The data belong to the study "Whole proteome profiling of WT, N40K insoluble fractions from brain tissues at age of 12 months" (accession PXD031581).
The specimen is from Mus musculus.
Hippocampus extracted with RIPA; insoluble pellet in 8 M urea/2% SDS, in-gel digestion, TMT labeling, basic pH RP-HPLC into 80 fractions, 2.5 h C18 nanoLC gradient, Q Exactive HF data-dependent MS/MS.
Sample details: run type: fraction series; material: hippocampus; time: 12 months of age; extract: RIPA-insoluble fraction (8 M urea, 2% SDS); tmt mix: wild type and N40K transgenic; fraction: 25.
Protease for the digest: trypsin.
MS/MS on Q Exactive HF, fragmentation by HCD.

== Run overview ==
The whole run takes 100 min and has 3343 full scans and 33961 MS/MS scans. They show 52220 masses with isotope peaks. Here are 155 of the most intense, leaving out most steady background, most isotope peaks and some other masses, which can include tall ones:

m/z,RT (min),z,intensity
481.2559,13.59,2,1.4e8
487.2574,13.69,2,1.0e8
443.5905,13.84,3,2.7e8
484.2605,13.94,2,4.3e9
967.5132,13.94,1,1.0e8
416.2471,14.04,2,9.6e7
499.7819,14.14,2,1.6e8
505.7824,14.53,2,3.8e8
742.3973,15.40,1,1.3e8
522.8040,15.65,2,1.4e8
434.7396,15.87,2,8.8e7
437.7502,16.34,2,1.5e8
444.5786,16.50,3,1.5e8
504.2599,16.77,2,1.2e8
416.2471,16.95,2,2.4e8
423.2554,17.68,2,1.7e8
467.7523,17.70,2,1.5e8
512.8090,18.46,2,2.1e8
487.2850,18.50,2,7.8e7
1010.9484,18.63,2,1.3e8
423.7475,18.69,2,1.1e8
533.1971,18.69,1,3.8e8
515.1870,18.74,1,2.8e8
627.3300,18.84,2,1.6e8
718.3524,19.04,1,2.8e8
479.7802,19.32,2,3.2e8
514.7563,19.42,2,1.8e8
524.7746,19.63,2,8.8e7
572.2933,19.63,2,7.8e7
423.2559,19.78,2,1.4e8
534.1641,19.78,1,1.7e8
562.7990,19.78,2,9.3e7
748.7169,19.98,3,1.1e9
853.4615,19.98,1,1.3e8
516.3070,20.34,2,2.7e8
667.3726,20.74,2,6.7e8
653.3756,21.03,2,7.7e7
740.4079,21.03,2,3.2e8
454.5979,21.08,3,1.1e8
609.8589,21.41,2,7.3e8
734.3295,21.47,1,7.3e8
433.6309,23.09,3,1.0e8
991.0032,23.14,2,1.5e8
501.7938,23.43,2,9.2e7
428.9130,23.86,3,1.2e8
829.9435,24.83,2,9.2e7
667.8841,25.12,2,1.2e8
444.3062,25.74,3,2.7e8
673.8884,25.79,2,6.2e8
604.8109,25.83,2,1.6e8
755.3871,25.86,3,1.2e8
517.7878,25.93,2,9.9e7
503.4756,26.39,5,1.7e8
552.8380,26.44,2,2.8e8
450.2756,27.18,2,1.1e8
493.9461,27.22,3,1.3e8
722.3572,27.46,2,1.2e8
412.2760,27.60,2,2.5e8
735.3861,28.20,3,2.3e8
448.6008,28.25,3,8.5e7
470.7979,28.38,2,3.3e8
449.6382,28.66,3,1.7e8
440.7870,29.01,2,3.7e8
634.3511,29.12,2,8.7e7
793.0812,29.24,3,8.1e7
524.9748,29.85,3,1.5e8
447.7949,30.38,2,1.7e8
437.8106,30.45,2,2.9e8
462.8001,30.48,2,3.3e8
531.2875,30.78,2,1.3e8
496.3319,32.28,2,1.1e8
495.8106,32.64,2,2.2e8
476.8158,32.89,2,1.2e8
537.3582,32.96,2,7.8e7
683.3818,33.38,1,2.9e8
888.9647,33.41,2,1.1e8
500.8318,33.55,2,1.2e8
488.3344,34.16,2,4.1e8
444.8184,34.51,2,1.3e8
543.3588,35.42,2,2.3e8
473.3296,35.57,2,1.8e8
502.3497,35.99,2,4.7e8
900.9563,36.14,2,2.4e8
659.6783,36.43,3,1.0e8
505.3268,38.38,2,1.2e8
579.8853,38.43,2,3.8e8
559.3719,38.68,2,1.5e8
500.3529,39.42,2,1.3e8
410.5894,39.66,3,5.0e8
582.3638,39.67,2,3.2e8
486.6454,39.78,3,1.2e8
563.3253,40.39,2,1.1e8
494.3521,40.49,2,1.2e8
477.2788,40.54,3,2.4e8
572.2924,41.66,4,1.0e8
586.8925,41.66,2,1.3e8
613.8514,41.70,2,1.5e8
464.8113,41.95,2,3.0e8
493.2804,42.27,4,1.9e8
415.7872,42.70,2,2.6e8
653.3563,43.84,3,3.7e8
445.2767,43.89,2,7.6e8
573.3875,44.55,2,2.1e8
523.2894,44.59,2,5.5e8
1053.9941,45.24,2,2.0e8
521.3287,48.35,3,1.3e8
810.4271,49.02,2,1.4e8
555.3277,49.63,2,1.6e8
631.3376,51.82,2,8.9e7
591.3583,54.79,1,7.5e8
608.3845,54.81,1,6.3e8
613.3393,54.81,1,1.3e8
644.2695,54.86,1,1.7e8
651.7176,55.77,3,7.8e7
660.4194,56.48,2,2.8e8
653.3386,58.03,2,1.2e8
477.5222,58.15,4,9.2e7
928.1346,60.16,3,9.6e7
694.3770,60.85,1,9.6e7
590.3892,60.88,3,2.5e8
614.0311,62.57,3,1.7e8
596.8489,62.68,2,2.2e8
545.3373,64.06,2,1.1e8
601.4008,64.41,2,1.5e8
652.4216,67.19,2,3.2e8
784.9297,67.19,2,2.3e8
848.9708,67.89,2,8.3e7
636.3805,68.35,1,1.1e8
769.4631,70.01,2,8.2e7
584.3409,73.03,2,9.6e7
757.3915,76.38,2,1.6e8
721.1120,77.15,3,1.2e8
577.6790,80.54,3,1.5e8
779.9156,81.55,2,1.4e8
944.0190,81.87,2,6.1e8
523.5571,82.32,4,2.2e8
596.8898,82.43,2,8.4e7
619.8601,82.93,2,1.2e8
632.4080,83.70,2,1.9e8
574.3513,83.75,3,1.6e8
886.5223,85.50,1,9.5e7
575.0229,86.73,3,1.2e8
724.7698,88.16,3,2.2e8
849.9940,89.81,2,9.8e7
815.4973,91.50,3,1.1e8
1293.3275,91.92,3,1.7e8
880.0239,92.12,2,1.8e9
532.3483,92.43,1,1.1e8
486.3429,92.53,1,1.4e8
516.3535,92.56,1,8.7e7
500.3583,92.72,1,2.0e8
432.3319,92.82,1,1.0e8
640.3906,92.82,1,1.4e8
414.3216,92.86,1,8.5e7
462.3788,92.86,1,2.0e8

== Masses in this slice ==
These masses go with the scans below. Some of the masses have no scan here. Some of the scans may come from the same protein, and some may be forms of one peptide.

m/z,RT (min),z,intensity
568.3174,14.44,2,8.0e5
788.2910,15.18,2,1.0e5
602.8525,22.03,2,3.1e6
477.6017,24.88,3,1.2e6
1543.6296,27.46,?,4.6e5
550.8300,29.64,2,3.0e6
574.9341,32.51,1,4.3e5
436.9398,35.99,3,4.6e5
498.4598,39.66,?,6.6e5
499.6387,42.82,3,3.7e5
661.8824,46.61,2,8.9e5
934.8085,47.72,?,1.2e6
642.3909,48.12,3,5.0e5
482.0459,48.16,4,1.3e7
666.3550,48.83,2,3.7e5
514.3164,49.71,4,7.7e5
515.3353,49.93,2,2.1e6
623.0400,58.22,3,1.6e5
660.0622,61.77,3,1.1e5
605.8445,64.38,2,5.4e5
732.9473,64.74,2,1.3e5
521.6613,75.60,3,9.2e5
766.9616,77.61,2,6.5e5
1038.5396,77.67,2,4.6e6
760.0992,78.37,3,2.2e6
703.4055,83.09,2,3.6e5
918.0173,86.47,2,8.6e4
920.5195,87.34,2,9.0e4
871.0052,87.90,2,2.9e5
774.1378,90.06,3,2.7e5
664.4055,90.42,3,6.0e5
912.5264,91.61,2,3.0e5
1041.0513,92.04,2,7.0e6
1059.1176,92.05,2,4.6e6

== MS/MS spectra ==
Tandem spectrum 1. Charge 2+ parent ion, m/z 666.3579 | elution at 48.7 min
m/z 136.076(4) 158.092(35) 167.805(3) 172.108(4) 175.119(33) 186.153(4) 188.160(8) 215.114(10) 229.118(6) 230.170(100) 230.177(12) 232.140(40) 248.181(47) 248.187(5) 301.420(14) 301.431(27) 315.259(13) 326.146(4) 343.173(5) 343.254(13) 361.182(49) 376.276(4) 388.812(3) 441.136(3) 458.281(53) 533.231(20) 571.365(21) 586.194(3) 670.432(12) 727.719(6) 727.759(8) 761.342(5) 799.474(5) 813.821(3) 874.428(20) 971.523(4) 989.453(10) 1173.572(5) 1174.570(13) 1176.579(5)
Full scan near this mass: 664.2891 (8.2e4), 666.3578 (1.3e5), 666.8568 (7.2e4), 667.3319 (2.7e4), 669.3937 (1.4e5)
Peaks accounted for: 175.119: y1+ | 232.140: y2+ | 361.182: y3+ | 533.231: y5+ | 761.342: y7+ | 874.428: y8+ | 989.453: y9+ | 343.254: b1+ | 458.281: b2+ | 571.365: b3+ | 670.432: b4+ | 799.474: b5+ | 971.523: b7+ | 158.092: y1-NH3+ | 215.114: y2-NH3+ | 343.173: y3-H2O+ | 315.259: a1+ | 229.118: int. DL | 230.170: whole tag
Best match: [TMT6plex]-IDLVEGDEGR [99%]
Source protein: Hexokinase-1 (Hk1, P17710) (or a close relative)

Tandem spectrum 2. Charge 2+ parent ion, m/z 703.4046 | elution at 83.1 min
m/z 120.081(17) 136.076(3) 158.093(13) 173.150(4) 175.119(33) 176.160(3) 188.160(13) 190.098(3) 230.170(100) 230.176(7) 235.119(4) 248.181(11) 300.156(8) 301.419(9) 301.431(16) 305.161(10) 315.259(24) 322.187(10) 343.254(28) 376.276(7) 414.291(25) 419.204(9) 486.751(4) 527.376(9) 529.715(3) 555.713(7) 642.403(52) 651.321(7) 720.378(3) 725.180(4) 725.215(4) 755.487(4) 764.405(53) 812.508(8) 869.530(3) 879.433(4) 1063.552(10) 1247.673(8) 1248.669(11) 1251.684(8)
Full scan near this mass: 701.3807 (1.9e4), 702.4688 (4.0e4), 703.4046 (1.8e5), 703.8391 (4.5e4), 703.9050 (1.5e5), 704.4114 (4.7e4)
Peaks accounted for: 175.119: y1+ | 322.187: y2+ | 651.321: y6+ | 764.405: y7+ | 879.433: y8+ | 1063.552: y10+ | 343.254: b1+ | 414.291: b2+ | 527.376: b3+ | 642.403: b4+ | 755.487: b5+ | 812.508: b6+ | 869.530: b7+ | 158.093: y1-NH3+ | 305.161: y2-NH3+ | 419.204: y3-NH3+ | 315.259: a1+ | 300.156: int. ALD | 120.081: F immonium | 230.170: whole tag
Best match: [TMT6plex]-LALDLGGTNFR [99%]
Source protein: Hexokinase-1 (Hk1, P17710) (or a close relative)

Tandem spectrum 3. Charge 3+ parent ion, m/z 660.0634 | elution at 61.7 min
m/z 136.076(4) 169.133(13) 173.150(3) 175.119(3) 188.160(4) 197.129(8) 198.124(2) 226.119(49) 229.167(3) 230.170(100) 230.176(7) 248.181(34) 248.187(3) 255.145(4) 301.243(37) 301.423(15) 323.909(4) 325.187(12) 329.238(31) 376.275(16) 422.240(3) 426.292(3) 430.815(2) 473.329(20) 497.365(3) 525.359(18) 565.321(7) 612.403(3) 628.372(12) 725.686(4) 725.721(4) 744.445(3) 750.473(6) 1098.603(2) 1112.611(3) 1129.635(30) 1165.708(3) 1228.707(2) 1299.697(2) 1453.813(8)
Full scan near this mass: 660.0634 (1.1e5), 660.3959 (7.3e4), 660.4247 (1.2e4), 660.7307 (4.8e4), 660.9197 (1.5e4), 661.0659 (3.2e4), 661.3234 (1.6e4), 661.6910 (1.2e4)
Peaks accounted for: 376.275: y1+ | 473.329: y2+ | 1129.635: y8+ | 565.321: y8++ | 1228.707: y9+ | 1453.813: y11+ | 329.238: b1+ | 426.292: b2+ | 525.359: b3+ | 750.473: b5+ | 612.403: y3-NH3+ | 1112.611: y8-NH3+ | 301.243: a1+ | 497.365: a3+ | 325.187: int. VPQ | 422.240: int. PVPQ | 230.170: whole tag
Best match: [TMT6plex]-VPVPQVPGC[Carbamidomethyl]SVRPK[TMT6plex] [99%]
Source protein: NHS-like protein 1 (Nhsl1, Q8CAF4)

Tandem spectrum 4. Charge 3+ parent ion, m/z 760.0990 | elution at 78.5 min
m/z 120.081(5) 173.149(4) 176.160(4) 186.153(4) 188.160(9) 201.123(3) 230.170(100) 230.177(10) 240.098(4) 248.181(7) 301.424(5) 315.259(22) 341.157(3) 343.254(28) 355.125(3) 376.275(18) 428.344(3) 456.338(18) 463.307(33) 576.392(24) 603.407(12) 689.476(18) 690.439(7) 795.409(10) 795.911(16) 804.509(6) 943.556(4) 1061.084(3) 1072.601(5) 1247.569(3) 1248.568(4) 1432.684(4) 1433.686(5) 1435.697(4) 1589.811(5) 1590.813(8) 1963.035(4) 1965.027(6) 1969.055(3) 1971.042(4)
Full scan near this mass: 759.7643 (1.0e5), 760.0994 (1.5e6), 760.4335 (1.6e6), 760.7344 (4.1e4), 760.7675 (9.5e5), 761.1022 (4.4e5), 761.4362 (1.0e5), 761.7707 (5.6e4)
Peaks accounted for: 376.275: y1+ | 463.307: y2+ | 576.392: y3+ | 689.476: y4+ | 804.509: y5+ | 343.254: b1+ | 456.338: b2+ | 603.407: b3+ | 690.439: b4+ | 1589.811: b11+ | 795.409: b11++ | 943.556: b6-NH3+ | 1072.601: b7-NH3+ | 315.259: a1+ | 428.344: a2+ | 201.123: int. LS | 120.081: F immonium | 230.170: whole tag | 795.911: b11++ isotope | 1590.813: b11+ isotope
Best match: [TMT6plex]-ILFSNREEQQDILSK[TMT6plex] [99%]
Source protein: Cyclin-G-associated kinase (Gak, Q99KY4)

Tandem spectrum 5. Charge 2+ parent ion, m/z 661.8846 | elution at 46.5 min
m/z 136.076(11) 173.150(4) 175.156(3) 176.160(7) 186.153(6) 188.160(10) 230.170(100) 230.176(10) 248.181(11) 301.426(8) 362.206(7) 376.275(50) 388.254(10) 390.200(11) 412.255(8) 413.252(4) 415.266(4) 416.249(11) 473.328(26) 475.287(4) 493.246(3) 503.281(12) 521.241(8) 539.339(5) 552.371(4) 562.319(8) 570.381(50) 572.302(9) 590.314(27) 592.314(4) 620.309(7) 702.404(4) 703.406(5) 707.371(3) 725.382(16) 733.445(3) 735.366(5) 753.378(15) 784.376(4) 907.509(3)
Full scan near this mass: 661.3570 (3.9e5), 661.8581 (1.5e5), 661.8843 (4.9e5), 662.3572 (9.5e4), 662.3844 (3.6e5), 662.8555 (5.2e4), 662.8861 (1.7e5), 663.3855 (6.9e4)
Peaks accounted for: 376.275: y1+ | 473.328: y2+ | 570.381: y3+ | 733.445: y4+ | 907.509: y6+ | 416.249: b1+ | 503.281: b2+ | 590.314: b3+ | 753.378: b4+ | 552.371: y3-H2O+ | 572.302: b3-H2O+ | 735.366: b4-H2O+ | 388.254: a1+ | 475.287: a2+ | 562.319: a3+ | 725.382: a4+ | 136.076: Y immonium | 230.170: whole tag
Best match: [TMT6plex]-WSSYPPK[TMT6plex] [90%]
Source protein: Isoform 3 of Synaptotagmin-7 (Syt7, Q9R0N7-3) (or a close relative)

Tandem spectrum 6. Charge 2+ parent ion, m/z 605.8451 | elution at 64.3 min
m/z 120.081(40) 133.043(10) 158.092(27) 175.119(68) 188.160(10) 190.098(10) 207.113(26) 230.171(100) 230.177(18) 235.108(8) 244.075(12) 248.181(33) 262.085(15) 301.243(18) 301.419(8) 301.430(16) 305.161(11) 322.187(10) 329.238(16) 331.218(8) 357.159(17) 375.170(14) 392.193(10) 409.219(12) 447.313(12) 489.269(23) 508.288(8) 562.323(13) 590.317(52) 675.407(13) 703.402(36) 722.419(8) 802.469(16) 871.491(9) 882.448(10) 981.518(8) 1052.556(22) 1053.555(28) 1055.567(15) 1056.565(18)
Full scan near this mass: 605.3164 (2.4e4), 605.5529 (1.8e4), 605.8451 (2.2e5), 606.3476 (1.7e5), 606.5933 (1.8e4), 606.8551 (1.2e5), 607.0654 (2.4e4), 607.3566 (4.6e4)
Peaks accounted for: 175.119: y1+ | 322.187: y2+ | 409.219: y3+ | 508.288: y4+ | 722.419: y6+ | 882.448: y7+ | 329.238: b1+ | 489.269: b2+ | 590.317: b3+ | 703.402: b4+ | 802.469: b5+ | 158.092: y1-NH3+ | 305.161: y2-NH3+ | 392.193: y3-NH3+ | 871.491: b6-H2O+ | 301.243: a1+ | 562.323: a3+ | 675.407: a4+ | 207.113: int. SF-CO | 235.108: int. SF | 244.075: int. C[Carbamidomethyl]T-H2O | 262.085: int. C[Carbamidomethyl]T | 357.159: int. C[Carbamidomethyl]TI-H2O | 375.170: int. C[Carbamidomethyl]TI | 120.081: F immonium | 133.043: C(cam) immonium | 230.171: whole tag
Best match: [TMT6plex]-VC[Carbamidomethyl]TIVSFR [99%]
Source protein: Hexokinase-1 (Hk1, P17710) (or a close relative)

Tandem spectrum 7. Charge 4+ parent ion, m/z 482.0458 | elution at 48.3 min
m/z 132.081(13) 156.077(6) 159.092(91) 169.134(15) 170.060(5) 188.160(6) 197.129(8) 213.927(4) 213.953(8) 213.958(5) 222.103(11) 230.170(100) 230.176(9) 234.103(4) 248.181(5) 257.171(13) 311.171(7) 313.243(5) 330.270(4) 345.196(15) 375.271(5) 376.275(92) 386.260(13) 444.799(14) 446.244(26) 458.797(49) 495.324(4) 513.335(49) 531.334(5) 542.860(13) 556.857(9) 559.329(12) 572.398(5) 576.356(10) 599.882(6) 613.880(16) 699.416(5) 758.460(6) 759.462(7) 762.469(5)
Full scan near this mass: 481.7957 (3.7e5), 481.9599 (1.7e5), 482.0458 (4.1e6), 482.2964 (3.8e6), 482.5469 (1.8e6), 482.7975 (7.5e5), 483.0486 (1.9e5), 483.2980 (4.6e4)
Peaks accounted for: 376.275: y1+ | 513.335: y2+ | 257.171: y2++ | 699.416: y3+ | 345.196: b1+ | 446.244: b2+ | 559.329: b3+ | 458.797: b4++ | 556.857: b6++ | 613.880: b7++ | 495.324: y2-H2O+ | 531.334: a3+ | 169.134: int. PV-CO | 197.129: int. PV | 311.171: int. PVN | 572.398: int. TIK[TMT6plex] | 159.092: W immonium | 230.170: whole tag
Best match: [TMT6plex]-DTIK[TMT6plex]PVNWHK[TMT6plex] [99%]
Source protein: Cell cycle control protein 50A (Tmem30a, Q8VEK0)

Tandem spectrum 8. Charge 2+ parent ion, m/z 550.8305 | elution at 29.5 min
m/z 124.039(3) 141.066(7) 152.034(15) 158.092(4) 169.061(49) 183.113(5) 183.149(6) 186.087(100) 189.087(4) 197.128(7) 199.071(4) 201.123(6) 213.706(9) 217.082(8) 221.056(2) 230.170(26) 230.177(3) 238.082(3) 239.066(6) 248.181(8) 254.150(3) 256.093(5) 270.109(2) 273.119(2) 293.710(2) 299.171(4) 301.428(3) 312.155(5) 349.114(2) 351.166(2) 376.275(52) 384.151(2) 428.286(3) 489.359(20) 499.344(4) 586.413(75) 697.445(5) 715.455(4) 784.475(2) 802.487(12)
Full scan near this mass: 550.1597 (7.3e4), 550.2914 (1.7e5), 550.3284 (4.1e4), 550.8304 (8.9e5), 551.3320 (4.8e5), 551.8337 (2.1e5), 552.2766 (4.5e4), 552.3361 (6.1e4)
Peaks accounted for: 376.275: y1+ | 489.359: y2+ | 586.413: y3+ | 715.455: y4+ | 802.487: y5+ | 186.087: b2+ | 299.171: b3+ | 697.445: y4-H2O+ | 784.475: y5-H2O+ | 169.061: b2-NH3+ | 158.092: a2+ | 183.113: int. IS-H2O | 189.087: int. SE-CO | 199.071: int. SE-H2O | 201.123: int. IS | 217.082: int. SE | 230.170: whole tag
Best match: GQISEPLK[TMT6plex] [99%]
Source protein: Hexokinase-1 (Hk1, P17710)

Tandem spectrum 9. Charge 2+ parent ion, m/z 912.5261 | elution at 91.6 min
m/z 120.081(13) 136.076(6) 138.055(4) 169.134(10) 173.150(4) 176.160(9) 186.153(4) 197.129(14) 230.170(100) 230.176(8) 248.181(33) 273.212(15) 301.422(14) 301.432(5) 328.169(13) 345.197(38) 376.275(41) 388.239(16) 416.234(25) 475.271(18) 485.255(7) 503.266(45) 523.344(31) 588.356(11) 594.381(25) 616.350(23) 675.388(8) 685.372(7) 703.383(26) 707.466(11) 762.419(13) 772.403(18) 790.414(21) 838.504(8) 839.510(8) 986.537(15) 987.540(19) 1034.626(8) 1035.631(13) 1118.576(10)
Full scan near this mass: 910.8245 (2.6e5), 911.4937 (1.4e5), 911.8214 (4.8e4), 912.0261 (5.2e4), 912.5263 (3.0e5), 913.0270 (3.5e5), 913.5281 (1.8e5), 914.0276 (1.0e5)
Peaks accounted for: 376.275: y1+ | 523.344: y2+ | 594.381: y3+ | 707.466: y4+ | 838.504: y5+ | 1034.626: y7+ | 345.197: b1+ | 416.234: b2+ | 503.266: b3+ | 616.350: b4+ | 703.383: b5+ | 790.414: b6+ | 986.537: b8+ | 485.255: b3-H2O+ | 685.372: b5-H2O+ | 772.403: b6-H2O+ | 388.239: a2+ | 475.271: a3+ | 588.356: a4+ | 675.388: a5+ | 762.419: a6+ | 169.134: int. PV-CO | 197.129: int. PV | 328.169: int. PVM | 120.081: F immonium | 230.170: whole tag | 839.510: y5+ isotope
Best match: [TMT6plex]-DASLSSPVMLAFK[TMT6plex] [99%]
Source protein: Translin-associated protein X (Tsnax, Q9QZE7)

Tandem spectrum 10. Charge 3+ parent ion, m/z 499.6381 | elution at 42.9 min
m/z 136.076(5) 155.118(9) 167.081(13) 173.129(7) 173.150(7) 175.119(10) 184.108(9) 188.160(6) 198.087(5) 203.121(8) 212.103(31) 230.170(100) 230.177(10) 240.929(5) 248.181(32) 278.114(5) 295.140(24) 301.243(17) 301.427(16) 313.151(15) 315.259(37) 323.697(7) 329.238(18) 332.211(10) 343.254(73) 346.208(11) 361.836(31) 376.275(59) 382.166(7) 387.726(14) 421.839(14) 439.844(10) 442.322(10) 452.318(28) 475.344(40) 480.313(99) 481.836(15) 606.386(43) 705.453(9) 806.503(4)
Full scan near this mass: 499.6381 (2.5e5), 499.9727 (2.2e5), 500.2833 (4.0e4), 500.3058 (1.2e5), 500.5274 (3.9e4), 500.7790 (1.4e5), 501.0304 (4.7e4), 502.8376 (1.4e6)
Peaks accounted for: 376.275: y1+ | 475.344: y2+ | 606.386: y3+ | 705.453: y4+ | 806.503: y5+ | 343.254: b1+ | 480.313: b2+ | 346.208: b4++ | 387.726: b5-H2O++ | 315.259: a1+ | 452.318: a2+ | 184.108: int. PN-CO | 212.103: int. PN | 295.140: int. PNT-H2O | 313.151: int. PNT | 230.170: whole tag
Best match: [TMT6plex]-IHPNTVMVK[TMT6plex] [99%]
Source protein: Solute carrier family 35 member G2 (Slc35g2, D3YVE8)

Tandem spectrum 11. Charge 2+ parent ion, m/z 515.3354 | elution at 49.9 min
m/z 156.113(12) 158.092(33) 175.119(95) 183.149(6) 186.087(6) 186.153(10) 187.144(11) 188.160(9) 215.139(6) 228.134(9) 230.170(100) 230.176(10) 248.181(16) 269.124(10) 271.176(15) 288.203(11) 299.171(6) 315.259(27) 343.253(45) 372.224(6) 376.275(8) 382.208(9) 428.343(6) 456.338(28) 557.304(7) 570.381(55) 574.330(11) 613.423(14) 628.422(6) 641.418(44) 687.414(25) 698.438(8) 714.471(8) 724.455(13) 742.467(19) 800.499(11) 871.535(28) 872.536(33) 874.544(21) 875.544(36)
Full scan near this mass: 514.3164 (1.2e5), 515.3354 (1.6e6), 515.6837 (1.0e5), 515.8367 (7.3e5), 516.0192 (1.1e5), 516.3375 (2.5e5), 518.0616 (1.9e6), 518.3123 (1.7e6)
Peaks accounted for: 175.119: y1+ | 288.203: y2+ | 574.330: y5+ | 687.414: y6+ | 343.253: b1+ | 456.338: b2+ | 570.381: b3+ | 641.418: b4+ | 742.467: b5+ | 158.092: y1-NH3+ | 271.176: y2-NH3+ | 372.224: y3-NH3+ | 557.304: y5-NH3+ | 724.455: b5-H2O+ | 315.259: a1+ | 428.343: a2+ | 613.423: a4+ | 714.471: a5+ | 186.087: int. NA | 187.144: int. TL-CO | 215.139: int. TL | 228.134: int. IN | 299.171: int. INA | 230.170: whole tag
Best match: [TMT6plex]-LINATLR [80%]; else [TMT6plex]-ILNATLR [20%]
Source protein: Myotubularin-related protein 9 (Mtmr9, Q9Z2D0) (or a close relative)

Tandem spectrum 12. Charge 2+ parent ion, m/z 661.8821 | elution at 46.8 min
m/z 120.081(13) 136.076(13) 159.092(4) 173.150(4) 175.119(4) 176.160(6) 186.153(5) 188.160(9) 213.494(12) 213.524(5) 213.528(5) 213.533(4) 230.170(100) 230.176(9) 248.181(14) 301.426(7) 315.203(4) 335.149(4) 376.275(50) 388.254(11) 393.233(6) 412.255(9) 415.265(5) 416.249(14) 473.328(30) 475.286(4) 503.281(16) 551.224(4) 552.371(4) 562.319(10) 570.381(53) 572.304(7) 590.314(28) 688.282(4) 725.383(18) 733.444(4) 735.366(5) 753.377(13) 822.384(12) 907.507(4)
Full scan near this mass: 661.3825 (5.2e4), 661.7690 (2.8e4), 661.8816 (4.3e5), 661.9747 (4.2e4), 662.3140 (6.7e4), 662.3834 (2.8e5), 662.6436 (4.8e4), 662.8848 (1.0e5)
Same precursor as scan 5 and at about the same time. Shared peaks include that scan's b2+, b3+, b4+, y1+, y2+, y3+, y4+ and y6+.
Peaks accounted for: 376.275: y1+ | 473.328: y2+ | 570.381: y3+ | 733.444: y4+ | 907.507: y6+ | 416.249: b1+ | 503.281: b2+ | 590.314: b3+ | 753.377: b4+ | 552.371: y3-H2O+ | 572.304: b3-H2O+ | 735.366: b4-H2O+ | 388.254: a1+ | 475.286: a2+ | 562.319: a3+ | 725.383: a4+ | 136.076: Y immonium | 159.092: W immonium | 230.170: whole tag
Best match: [TMT6plex]-WSSYPPK[TMT6plex] [99%]
Source protein: Isoform 3 of Synaptotagmin-7 (Syt7, Q9R0N7-3) (or a close relative)

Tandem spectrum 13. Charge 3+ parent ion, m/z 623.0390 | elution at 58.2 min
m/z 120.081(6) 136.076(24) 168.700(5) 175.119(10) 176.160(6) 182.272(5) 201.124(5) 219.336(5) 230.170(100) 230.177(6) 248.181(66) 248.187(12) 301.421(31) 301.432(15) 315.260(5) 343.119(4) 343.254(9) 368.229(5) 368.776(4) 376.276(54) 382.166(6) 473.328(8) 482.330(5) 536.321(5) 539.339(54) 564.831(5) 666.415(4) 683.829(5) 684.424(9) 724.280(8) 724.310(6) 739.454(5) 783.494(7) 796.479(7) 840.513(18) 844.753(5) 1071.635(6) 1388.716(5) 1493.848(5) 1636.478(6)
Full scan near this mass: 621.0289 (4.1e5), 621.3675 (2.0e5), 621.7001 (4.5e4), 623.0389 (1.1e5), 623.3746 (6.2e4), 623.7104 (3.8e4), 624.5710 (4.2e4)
Peaks accounted for: 376.276: y1+ | 539.339: y2+ | 739.454: y4+ | 796.479: y5+ | 343.254: b1+ | 1071.635: b8+ | 536.321: b8++ | 564.831: b9++ | 482.330: b2-NH3+ | 684.424: b4-NH3+ | 783.494: b5-NH3+ | 840.513: b6-NH3+ | 315.260: a1+ | 136.076: Y immonium | 230.170: whole tag
Best match: [TMT6plex]-LRTTVGVDGSLYK[TMT6plex] [90%]
Source protein: Hexokinase-1 (Hk1, P17710)

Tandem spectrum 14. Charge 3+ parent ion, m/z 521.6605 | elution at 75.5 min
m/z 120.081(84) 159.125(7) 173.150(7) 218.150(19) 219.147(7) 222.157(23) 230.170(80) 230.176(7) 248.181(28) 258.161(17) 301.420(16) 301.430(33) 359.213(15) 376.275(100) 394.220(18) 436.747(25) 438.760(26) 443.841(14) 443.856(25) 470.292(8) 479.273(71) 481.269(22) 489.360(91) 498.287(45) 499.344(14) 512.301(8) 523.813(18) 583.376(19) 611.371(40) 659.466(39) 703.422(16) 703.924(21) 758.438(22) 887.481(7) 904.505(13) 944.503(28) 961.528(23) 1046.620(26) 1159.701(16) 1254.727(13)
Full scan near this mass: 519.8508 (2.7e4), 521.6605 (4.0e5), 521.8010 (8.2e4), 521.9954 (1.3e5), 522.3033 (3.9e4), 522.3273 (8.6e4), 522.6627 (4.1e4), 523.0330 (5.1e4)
Peaks accounted for: 376.275: y1+ | 489.360: y2+ | 659.466: y4+ | 359.213: b1+ | 258.161: b2++ | 904.505: b5+ | 961.528: b6+ | 481.269: b6++ | 498.287: b2-NH3+ | 611.371: b3-NH3+ | 758.438: b4-NH3+ | 887.481: b5-NH3+ | 944.503: b6-NH3+ | 120.081: F immonium | 230.170: whole tag
Best match: [TMT6plex]-ERLFEGIIK[TMT6plex] [99%]
Source protein: Peripheral plasma membrane protein CASK (Cask, O70589)

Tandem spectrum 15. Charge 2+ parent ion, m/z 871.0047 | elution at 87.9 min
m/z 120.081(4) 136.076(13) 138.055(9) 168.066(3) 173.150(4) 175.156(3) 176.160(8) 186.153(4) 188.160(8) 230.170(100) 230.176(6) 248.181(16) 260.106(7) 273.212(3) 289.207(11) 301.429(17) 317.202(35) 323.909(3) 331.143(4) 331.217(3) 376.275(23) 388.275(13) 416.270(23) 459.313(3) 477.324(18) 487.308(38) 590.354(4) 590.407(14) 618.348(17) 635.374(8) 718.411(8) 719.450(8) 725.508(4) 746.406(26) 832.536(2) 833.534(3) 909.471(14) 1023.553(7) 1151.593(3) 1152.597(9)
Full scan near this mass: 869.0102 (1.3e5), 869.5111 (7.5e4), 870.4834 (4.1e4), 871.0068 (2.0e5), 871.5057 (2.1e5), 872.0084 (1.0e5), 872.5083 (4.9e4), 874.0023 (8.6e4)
Peaks accounted for: 376.275: y1+ | 477.324: y2+ | 590.407: y3+ | 719.450: y4+ | 832.536: y5+ | 317.202: b1+ | 416.270: b2+ | 487.308: b3+ | 618.348: b4+ | 746.406: b5+ | 909.471: b6+ | 1151.593: b8+ | 289.207: a1+ | 388.275: a2+ | 459.313: a3+ | 590.354: a4+ | 718.411: a5+ | 260.106: int. MQ | 331.143: int. AMQ | 136.076: Y immonium | 230.170: whole tag
Best match: [TMT6plex]-SVAMQYLELTK[TMT6plex] [99%]
Source protein: von Willebrand factor A domain-containing protein 8 (Vwa8, Q8CC88)

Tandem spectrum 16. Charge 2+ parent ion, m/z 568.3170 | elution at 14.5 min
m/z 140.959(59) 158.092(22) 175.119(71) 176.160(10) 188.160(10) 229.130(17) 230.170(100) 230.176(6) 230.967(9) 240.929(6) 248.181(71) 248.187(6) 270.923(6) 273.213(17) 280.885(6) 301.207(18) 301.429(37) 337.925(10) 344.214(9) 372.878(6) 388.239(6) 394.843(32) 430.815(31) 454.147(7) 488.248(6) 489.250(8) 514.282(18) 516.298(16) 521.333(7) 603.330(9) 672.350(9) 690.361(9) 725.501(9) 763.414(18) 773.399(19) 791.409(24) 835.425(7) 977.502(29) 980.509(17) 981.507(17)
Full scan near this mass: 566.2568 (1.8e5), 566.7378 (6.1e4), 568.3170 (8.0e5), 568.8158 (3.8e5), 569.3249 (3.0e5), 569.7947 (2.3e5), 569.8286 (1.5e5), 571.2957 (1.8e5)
Peaks accounted for: 175.119: y1+ | 835.425: y8+ | 301.207: b1+ | 388.239: b2+ | 516.298: b3+ | 603.330: b4+ | 690.361: b5+ | 791.409: b6+ | 158.092: y1-NH3+ | 229.130: y2-NH3+ | 672.350: b5-H2O+ | 773.399: b6-H2O+ | 273.213: a1+ | 763.414: a6+ | 230.170: whole tag
Best match: [TMT6plex]-ASQSSTVAR [99%]
Source protein: Interleukin-1 receptor-associated kinase 1 (Irak1, Q62406)

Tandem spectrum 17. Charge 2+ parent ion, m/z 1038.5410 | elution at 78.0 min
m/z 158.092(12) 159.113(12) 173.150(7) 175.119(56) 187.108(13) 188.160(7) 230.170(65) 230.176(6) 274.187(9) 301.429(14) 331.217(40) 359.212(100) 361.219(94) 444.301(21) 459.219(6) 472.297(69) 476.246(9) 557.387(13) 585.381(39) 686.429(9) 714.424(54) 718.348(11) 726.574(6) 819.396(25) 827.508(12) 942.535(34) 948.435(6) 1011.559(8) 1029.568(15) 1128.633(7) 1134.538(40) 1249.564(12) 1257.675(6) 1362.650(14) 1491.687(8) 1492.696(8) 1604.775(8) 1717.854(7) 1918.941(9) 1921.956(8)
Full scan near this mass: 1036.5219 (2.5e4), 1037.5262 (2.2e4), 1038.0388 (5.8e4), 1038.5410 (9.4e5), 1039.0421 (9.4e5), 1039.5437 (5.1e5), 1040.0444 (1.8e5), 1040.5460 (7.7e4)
Peaks accounted for: 175.119: y1+ | 274.187: y2+ | 361.219: y3+ | 476.246: y4+ | 718.348: y7+ | 819.396: y8+ | 948.435: y9+ | 1134.538: y11+ | 1249.564: y12+ | 1362.650: y13+ | 1491.687: y14+ | 1604.775: y15+ | 1717.854: y16+ | 359.212: b1+ | 472.297: b2+ | 585.381: b3+ | 714.424: b4+ | 827.508: b5+ | 942.535: b6+ | 1029.568: b7+ | 1128.633: b8+ | 1257.675: b9+ | 158.092: y1-NH3+ | 459.219: y4-NH3+ | 1011.559: b7-H2O+ | 331.217: a1+ | 444.301: a2+ | 557.387: a3+ | 686.429: a4+ | 159.113: int. SV-CO | 187.108: int. SV | 230.170: whole tag | 1492.696: y14+ isotope
Best match: [TMT6plex]-ELLELDSVETGGQDSVR [99%]
Source protein: BAG family molecular chaperone regulator 4 (Bag4, Q8CI61)

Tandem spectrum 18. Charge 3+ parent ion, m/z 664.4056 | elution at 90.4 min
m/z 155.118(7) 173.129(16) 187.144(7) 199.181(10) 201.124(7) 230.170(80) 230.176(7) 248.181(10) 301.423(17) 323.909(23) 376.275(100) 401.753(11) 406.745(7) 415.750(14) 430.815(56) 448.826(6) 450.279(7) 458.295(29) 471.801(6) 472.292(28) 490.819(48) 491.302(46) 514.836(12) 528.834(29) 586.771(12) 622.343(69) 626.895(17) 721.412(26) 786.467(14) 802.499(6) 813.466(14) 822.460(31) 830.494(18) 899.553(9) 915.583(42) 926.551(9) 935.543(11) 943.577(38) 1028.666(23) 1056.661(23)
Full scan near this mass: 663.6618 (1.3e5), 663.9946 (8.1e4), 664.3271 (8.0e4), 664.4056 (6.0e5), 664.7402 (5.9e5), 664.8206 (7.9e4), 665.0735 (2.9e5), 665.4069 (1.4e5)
Peaks accounted for: 376.275: y1+ | 491.302: y2+ | 622.343: y3+ | 721.412: y4+ | 822.460: y5+ | 935.543: y6+ | 830.494: b5+ | 415.750: b5++ | 943.577: b6+ | 472.292: b6++ | 1056.661: b7+ | 528.834: b7++ | 813.466: b5-NH3+ | 406.745: b5-H2O++ | 926.551: b6-NH3+ | 626.895: b9-H2O++ | 802.499: a5+ | 915.583: a6+ | 1028.666: a7+ | 173.129: int. TV-CO | 201.124: int. TV | 230.170: whole tag
Best match: [TMT6plex]-LRETTIIITVMDK[TMT6plex] [99%]
Source protein: Isoform 3 of Synaptotagmin-7 (Syt7, Q9R0N7-3) (or a close relative)

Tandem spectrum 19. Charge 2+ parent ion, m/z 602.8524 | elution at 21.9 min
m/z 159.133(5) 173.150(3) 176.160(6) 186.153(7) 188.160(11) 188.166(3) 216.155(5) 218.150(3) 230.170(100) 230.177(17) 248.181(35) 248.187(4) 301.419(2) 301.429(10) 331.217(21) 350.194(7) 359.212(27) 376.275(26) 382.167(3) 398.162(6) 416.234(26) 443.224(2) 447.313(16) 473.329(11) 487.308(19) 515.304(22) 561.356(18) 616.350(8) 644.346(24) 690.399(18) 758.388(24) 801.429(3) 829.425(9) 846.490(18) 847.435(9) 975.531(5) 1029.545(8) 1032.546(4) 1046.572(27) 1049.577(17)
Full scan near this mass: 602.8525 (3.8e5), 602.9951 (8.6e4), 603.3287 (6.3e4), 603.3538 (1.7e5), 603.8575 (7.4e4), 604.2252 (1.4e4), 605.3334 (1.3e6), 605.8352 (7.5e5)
Peaks accounted for: 376.275: y1+ | 447.313: y2+ | 561.356: y3+ | 690.399: y4+ | 846.490: y6+ | 359.212: b1+ | 416.234: b2+ | 515.304: b3+ | 644.346: b4+ | 758.388: b5+ | 829.425: b6+ | 331.217: a1+ | 487.308: a3+ | 616.350: a4+ | 801.429: a6+ | 230.170: whole tag
Best match: [TMT6plex]-EGVQ[Deamidated]NAK[TMT6plex] [99%]
Source protein: Hexokinase-1 (Hk1, P17710)

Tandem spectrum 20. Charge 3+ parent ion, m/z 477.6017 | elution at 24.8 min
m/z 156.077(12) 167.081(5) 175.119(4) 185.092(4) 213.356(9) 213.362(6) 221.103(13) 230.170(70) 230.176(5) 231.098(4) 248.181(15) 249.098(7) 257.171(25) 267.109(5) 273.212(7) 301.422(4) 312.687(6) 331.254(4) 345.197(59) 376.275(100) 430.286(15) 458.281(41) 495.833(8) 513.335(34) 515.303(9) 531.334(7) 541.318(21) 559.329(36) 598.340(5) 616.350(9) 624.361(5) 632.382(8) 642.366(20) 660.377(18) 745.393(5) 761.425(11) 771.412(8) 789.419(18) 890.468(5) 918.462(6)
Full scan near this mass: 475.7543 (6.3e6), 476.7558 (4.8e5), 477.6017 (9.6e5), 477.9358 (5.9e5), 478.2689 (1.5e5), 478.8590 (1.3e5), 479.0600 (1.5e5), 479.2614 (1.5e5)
Peaks accounted for: 376.275: y1+ | 513.335: y2+ | 257.171: y2++ | 771.412: y4+ | 345.197: b1+ | 458.281: b2+ | 559.329: b3+ | 660.377: b4+ | 789.419: b5+ | 918.462: b6+ | 624.361: y3-H2O+ | 312.687: y3-H2O++ | 541.318: b3-H2O+ | 430.286: a2+ | 531.334: a3+ | 632.382: a4+ | 761.425: a5+ | 890.468: a6+ | 231.098: int. TE | 249.098: int. EH-H2O | 267.109: int. EH | 230.170: whole tag
Best match: [TMT6plex]-DLTTEEHK[TMT6plex] [99%]
Source protein: Autism susceptibility gene 2 protein homolog (Auts2, A0A087WPF7)

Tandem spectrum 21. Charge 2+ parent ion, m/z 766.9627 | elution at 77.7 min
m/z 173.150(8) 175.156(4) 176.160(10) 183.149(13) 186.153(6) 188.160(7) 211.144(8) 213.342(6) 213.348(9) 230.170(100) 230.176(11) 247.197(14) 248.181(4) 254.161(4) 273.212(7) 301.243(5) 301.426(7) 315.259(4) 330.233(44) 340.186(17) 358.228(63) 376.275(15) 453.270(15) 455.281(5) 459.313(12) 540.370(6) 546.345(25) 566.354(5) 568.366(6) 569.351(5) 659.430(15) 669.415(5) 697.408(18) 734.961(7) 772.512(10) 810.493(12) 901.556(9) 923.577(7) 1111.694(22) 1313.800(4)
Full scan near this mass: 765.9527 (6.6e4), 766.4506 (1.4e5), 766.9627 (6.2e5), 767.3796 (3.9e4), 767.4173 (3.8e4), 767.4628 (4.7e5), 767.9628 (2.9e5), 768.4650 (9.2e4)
Peaks accounted for: 376.275: y1+ | 358.228: b1+ | 455.281: b2+ | 568.366: b3+ | 697.408: b4+ | 810.493: b5+ | 923.577: b6+ | 459.313: y2-CH4SO+ | 546.345: y3-CH4SO+ | 659.430: y4-CH4SO+ | 772.512: y5-CH4SO+ | 901.556: y6-CH4SO+ | 1111.694: y8-CH4SO+ | 330.233: a1+ | 540.370: a3+ | 669.415: a4+ | 734.961: p-CH4SO++ | 340.186: int. PIE | 453.270: int. PIEL | 566.354: int. PIELL | 230.170: whole tag
Best match: [TMT6plex]-QPIELLSM[Oxidation]K[TMT6plex] [99%]
Source protein: Pre-mRNA-splicing factor SPF27 (Bcas2, Q9D287)

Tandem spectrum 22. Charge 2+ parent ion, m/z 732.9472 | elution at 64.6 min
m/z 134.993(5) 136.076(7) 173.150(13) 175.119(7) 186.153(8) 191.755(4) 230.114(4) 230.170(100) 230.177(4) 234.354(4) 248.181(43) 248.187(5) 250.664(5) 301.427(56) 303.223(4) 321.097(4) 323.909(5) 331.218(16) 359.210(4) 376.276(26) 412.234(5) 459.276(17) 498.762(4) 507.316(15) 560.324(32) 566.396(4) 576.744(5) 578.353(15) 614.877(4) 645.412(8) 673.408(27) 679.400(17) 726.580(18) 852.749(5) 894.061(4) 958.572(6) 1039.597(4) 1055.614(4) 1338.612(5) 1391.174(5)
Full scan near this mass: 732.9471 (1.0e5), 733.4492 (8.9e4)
Peaks accounted for: 376.276: y1+ | 507.316: y2+ | 578.353: y3+ | 679.400: y4+ | 331.218: b1+ | 459.276: b2+ | 560.324: b3+ | 673.408: b4+ | 958.572: b7+ | 303.223: a1+ | 645.412: a4+ | 230.170: whole tag
Best match: [TMT6plex]-TQTIITAMK[TMT6plex] [99%]
Source protein: Protein unc-13 homolog C (Unc13c, Q8K0T7)

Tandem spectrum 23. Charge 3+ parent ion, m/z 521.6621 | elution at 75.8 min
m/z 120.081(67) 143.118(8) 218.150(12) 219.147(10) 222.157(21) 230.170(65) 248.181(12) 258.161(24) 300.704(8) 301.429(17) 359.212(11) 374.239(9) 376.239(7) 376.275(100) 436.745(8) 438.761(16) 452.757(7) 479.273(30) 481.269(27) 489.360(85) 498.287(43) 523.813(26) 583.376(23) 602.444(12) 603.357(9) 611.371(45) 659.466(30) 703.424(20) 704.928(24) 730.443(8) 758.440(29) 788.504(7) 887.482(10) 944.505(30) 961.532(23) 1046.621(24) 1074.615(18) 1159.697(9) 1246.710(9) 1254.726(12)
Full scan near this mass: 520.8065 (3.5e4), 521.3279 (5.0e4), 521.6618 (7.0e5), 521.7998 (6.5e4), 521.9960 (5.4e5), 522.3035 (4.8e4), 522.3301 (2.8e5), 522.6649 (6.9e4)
The same precursor as scan 14 and at about the same time. Shared peaks include scan 14's b1+, b2++, b6+, b6++, y1+, y2+ and y4+.
Peaks accounted for: 376.275: y1+ | 489.360: y2+ | 602.444: y3+ | 659.466: y4+ | 788.504: y5+ | 359.212: b1+ | 258.161: b2++ | 452.757: b5++ | 961.532: b6+ | 481.269: b6++ | 1074.615: b7+ | 498.287: b2-NH3+ | 611.371: b3-NH3+ | 758.440: b4-NH3+ | 887.482: b5-NH3+ | 944.505: b6-NH3+ | 1046.621: a7+ | 120.081: F immonium | 230.170: whole tag
Best match: [TMT6plex]-ERLFEGIIK[TMT6plex] [99%]
Source protein: Peripheral plasma membrane protein CASK (Cask, O70589)

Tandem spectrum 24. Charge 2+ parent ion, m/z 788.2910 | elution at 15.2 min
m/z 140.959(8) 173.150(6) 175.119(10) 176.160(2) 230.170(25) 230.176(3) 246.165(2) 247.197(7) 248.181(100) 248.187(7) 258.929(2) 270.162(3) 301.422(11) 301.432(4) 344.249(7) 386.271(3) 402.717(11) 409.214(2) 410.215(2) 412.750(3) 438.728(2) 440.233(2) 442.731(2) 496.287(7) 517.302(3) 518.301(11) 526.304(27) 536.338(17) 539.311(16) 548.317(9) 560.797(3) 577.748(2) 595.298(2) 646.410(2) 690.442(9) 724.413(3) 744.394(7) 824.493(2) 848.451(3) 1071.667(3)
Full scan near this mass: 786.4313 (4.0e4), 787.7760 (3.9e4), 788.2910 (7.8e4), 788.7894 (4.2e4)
Peaks accounted for: none made
Best match: unidentified

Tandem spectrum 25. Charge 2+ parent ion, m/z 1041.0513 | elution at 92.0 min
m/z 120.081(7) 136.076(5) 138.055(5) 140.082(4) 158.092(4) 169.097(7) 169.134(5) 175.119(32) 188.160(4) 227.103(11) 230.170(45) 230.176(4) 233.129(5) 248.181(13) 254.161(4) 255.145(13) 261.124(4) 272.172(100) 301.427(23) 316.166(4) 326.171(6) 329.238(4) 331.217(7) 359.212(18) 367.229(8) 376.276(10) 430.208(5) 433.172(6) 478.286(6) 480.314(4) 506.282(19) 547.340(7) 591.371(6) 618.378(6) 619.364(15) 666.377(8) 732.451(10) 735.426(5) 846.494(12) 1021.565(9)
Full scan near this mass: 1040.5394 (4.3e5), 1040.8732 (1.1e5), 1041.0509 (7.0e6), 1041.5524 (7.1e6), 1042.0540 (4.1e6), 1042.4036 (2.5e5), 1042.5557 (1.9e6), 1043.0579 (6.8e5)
Peaks accounted for: 175.119: y1+ | 272.172: y2+ | 359.212: b1+ | 506.282: b2+ | 619.364: b3+ | 732.451: b4+ | 846.494: b5+ | 158.092: y1-NH3+ | 254.161: y2-H2O+ | 255.145: y2-NH3+ | 331.217: a1+ | 478.286: a2+ | 591.371: a3+ | 169.097: int. AP | 233.129: int. PY-CO | 261.124: int. PY | 433.172: int. PYGD | 120.081: F immonium | 136.076: Y immonium | 230.170: whole tag
Best match: [TMT6plex]-EFILNISPYAPYGDPR [90%]
Source protein: Isoform 3 of Synaptotagmin-7 (Syt7, Q9R0N7-3) (or a close relative)

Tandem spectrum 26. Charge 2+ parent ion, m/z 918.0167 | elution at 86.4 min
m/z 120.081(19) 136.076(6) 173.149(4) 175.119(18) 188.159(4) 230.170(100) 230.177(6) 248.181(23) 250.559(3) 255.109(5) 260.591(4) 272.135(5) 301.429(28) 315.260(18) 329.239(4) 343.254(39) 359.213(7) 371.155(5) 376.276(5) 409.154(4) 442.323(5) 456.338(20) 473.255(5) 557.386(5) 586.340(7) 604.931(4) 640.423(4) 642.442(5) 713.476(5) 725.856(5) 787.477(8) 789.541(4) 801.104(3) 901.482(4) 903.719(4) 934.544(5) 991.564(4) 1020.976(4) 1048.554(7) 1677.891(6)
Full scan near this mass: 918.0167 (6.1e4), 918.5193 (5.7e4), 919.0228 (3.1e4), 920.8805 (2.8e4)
Peaks accounted for: 175.119: y1+ | 901.482: y8+ | 1048.554: y9+ | 343.254: b1+ | 456.338: b2+ | 557.386: b3+ | 787.477: b5+ | 934.544: b6+ | 991.564: b7+ | 272.135: y2-NH3+ | 640.423: b4-H2O+ | 315.260: a1+ | 120.081: F immonium | 230.170: whole tag
Best match: [TMT6plex]-LLTTEFGQSININR [99%]
Source protein: E3 ubiquitin-protein ligase HERC2 (Herc2, Q4U2R1)

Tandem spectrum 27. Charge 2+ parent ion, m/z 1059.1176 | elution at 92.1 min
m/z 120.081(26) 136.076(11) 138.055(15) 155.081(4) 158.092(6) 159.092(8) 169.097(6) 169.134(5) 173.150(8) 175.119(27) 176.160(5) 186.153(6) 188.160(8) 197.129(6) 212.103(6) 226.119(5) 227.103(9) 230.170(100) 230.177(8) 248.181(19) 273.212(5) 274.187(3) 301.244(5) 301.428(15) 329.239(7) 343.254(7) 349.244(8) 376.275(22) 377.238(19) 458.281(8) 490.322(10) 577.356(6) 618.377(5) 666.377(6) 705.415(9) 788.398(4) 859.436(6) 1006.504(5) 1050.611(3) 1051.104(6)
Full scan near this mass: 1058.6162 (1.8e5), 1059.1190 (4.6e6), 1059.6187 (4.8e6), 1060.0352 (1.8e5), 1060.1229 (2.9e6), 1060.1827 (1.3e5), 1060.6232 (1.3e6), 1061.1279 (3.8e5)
Peaks accounted for: 175.119: y1+ | 274.187: y2+ | 377.238: b1+ | 490.322: b2+ | 577.356: b3+ | 705.415: b4+ | 158.092: y1-NH3+ | 349.244: a1+ | 1050.611: p-NH3++ | 120.081: F immonium | 230.170: whole tag | 1051.104: p-NH3++ isotope
Best match: [TMT6plex]-FLSQIESDRLALLQVR [90%]
Source protein: Hexokinase-1 (Hk1, P17710) (or a close relative)

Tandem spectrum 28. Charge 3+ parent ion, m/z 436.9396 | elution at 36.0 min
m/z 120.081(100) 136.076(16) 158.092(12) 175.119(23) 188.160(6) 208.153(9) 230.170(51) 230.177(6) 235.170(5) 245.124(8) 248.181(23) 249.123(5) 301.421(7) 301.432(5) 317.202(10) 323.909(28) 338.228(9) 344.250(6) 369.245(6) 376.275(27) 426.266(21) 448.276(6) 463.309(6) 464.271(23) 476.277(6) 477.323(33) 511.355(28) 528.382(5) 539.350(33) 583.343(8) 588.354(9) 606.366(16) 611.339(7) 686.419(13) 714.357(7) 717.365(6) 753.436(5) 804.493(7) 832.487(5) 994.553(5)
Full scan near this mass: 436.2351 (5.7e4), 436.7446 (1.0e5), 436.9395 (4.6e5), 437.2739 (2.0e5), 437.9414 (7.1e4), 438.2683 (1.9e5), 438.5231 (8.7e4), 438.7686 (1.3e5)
Peaks accounted for: 376.275: y1+ | 477.323: y2+ | 606.366: y3+ | 753.436: y4+ | 832.487: b5+ | 588.354: y3-H2O+ | 426.266: b2-NH3+ | 539.350: b3-NH3+ | 686.419: b4-NH3+ | 528.382: a3+ | 804.493: a5+ | 120.081: F immonium | 230.170: whole tag
Best match: [TMT6plex]-RGIFETK[TMT6plex] [99%]
Source protein: Hexokinase-1 (Hk1, P17710) (or a close relative)

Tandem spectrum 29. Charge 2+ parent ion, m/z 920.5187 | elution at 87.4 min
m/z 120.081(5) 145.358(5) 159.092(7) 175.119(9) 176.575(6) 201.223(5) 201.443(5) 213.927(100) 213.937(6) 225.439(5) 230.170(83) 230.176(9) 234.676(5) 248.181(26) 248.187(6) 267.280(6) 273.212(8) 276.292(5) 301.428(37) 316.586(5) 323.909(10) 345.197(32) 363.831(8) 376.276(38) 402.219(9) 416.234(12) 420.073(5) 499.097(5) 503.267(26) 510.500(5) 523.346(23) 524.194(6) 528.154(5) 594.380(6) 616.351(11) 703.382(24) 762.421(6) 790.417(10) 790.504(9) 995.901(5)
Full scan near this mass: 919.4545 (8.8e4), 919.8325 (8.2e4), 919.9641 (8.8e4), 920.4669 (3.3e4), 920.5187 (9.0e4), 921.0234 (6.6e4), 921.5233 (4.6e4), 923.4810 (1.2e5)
Against scan 9, this peptide measures about 15.99 Da heavier. Recurring here: that scan's b2+, b3+, b4+, b5+, b6+, y1+, y2+ and y3+.
Peaks accounted for: 376.276: y1+ | 523.346: y2+ | 594.380: y3+ | 345.197: b1+ | 416.234: b2+ | 503.267: b3+ | 616.351: b4+ | 703.382: b5+ | 790.417: b6+ | 790.504: y5-CH4SO+ | 762.421: a6+ | 120.081: F immonium | 230.170: whole tag
Best match: [TMT6plex]-DASLSSPVM[Oxidation]LAFK[TMT6plex] [99%]
Source protein: Translin-associated protein X (Tsnax, Q9QZE7)

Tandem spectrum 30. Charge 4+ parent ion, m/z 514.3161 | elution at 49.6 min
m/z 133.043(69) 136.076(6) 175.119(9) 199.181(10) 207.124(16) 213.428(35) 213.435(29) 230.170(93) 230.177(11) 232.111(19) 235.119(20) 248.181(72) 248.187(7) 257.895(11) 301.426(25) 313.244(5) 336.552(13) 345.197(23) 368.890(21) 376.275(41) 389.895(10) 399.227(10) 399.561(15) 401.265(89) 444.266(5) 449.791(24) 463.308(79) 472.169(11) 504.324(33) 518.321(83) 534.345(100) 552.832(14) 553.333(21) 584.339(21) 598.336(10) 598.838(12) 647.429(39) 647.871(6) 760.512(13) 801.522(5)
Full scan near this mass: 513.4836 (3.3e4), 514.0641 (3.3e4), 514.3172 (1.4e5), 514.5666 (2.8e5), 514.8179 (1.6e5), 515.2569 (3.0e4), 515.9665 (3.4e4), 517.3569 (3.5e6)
Peaks accounted for: 376.275: y1+ | 463.308: y2+ | 534.345: y3+ | 647.429: y4+ | 760.512: y5+ | 345.197: b1+ | 444.266: b2+ | 801.522: b3+ | 401.265: b3++ | 449.791: b4++ | 518.321: b5++ | 598.336: b6++ | 399.227: b6+++ | 647.871: b7++ | 207.124: int. PH-CO | 235.119: int. PH | 133.043: C(cam) immonium | 230.170: whole tag | 598.838: b6++ isotope
Best match: [TMT6plex]-DVK[TMT6plex]PHC[Carbamidomethyl]VLLASK[TMT6plex] [99%]
Source protein: Peripheral plasma membrane protein CASK (Cask, O70589)

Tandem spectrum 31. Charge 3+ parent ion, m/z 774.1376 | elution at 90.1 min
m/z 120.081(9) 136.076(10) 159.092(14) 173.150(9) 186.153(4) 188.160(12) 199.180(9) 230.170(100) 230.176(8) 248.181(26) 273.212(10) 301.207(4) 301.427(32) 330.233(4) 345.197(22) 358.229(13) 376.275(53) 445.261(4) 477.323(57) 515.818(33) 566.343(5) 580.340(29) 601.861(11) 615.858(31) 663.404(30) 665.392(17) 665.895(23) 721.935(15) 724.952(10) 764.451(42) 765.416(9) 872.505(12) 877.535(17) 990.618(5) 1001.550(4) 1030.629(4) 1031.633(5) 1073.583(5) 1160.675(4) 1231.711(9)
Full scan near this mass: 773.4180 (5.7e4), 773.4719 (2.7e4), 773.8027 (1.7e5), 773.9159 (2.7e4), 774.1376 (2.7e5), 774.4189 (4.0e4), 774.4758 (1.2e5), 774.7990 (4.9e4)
Peaks accounted for: 376.275: y1+ | 477.323: y2+ | 663.404: y3+ | 764.451: y4+ | 877.535: y5+ | 990.618: y6+ | 358.229: b1+ | 445.261: b2+ | 1030.629: b5+ | 515.818: b5++ | 580.340: b6++ | 615.858: b7++ | 665.392: b8++ | 721.935: b9++ | 330.233: a1+ | 159.092: W immonium | 230.170: whole tag | 665.895: b8++ isotope | 1031.633: b5+ isotope
Best match: [TMT6plex]-QSK[TMT6plex]IDEAVLITWTK[TMT6plex] isolated at M+1 [99%]
Source protein: Hexokinase-1 (Hk1, P17710)

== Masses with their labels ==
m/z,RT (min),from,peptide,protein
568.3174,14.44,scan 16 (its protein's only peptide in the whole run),[TMT6plex]-ASQSSTVAR,Irak1 (rests on one peptide)
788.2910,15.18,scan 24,unassigned,-
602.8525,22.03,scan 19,[TMT6plex]-EGVQ[Deamidated]NAK[TMT6plex],Hk1
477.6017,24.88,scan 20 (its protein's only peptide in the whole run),[TMT6plex]-DLTTEEHK[TMT6plex],Auts2 (rests on one peptide)
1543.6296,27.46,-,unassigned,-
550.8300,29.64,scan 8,GQISEPLK[TMT6plex],Hk1
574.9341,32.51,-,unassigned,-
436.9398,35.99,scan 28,[TMT6plex]-RGIFETK[TMT6plex],Hk1 (or a close relative)
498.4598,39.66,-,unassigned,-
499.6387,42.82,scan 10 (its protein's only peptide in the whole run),[TMT6plex]-IHPNTVMVK[TMT6plex],Slc35g2 (rests on one peptide)
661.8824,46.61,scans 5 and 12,[TMT6plex]-WSSYPPK[TMT6plex],Syt7 (or a close relative)
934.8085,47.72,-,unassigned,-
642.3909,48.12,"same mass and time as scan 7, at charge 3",[TMT6plex]-DTIK[TMT6plex]PVNWHK[TMT6plex],Tmem30a
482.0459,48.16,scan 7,[TMT6plex]-DTIK[TMT6plex]PVNWHK[TMT6plex],Tmem30a
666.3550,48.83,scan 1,[TMT6plex]-IDLVEGDEGR,Hk1 (or a close relative)
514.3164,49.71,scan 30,[TMT6plex]-DVK[TMT6plex]PHC[Carbamidomethyl]VLLASK[TMT6plex],Cask
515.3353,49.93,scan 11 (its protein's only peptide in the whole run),[TMT6plex]-LINATLR (I or L uncertain),Mtmr9 (or a close relative) (rests on one peptide)
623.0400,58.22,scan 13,[TMT6plex]-LRTTVGVDGSLYK[TMT6plex],Hk1
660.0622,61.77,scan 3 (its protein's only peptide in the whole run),[TMT6plex]-VPVPQVPGC[Carbamidomethyl]SVRPK[TMT6plex],Nhsl1 (rests on one peptide)
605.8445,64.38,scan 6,[TMT6plex]-VC[Carbamidomethyl]TIVSFR,Hk1 (or a close relative)
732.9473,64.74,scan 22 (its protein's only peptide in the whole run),[TMT6plex]-TQTIITAMK[TMT6plex],Unc13c (rests on one peptide)
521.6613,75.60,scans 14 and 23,[TMT6plex]-ERLFEGIIK[TMT6plex],Cask
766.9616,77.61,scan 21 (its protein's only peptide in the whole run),[TMT6plex]-QPIELLSM[Oxidation]K[TMT6plex],Bcas2 (rests on one peptide)
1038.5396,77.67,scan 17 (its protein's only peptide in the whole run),[TMT6plex]-ELLELDSVETGGQDSVR,Bag4 (rests on one peptide)
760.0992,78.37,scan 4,[TMT6plex]-ILFSNREEQQDILSK[TMT6plex],Gak
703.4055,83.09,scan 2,[TMT6plex]-LALDLGGTNFR,Hk1 (or a close relative)
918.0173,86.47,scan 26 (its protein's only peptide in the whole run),[TMT6plex]-LLTTEFGQSININR,Herc2 (rests on one peptide)
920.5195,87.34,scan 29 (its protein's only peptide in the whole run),[TMT6plex]-DASLSSPVM[Oxidation]LAFK[TMT6plex],Tsnax (rests on one peptide)
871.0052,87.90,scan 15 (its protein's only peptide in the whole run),[TMT6plex]-SVAMQYLELTK[TMT6plex],Vwa8 (rests on one peptide)
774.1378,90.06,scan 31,[TMT6plex]-QSK[TMT6plex]IDEAVLITWTK[TMT6plex] isolated at M+1,Hk1
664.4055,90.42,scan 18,[TMT6plex]-LRETTIIITVMDK[TMT6plex],Syt7 (or a close relative)
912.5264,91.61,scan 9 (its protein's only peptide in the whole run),[TMT6plex]-DASLSSPVMLAFK[TMT6plex],Tsnax (rests on one peptide)
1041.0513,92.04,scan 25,[TMT6plex]-EFILNISPYAPYGDPR,Syt7 (or a close relative)
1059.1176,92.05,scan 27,[TMT6plex]-FLSQIESDRLALLQVR,Hk1 (or a close relative)

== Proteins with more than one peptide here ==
- Scans 1, 2, 6, 8, 13, 19, 27, 28 and 31: 9 peptides of Hexokinase-1 (Hk1, P17710). These scans cover residues 216-229, 301-310, 403-409, 430-437, 462-474, 585-595, 826-833 and 835-857 of its 974 residues. 5 of the peptides could also come from a close relative.
- Scans 5, 12, 18 and 25: 3 peptides of Isoform 3 of Synaptotagmin-7 (Syt7, Q9R0N7-3). These scans cover residues 90-112 and 390-402 of its 447 residues. Each could also come from a close relative.
- Scans 14, 23 and 30: 2 peptides of Peripheral plasma membrane protein CASK (Cask, O70589). These scans cover residues 141-152 and 224-232 of its 926 residues.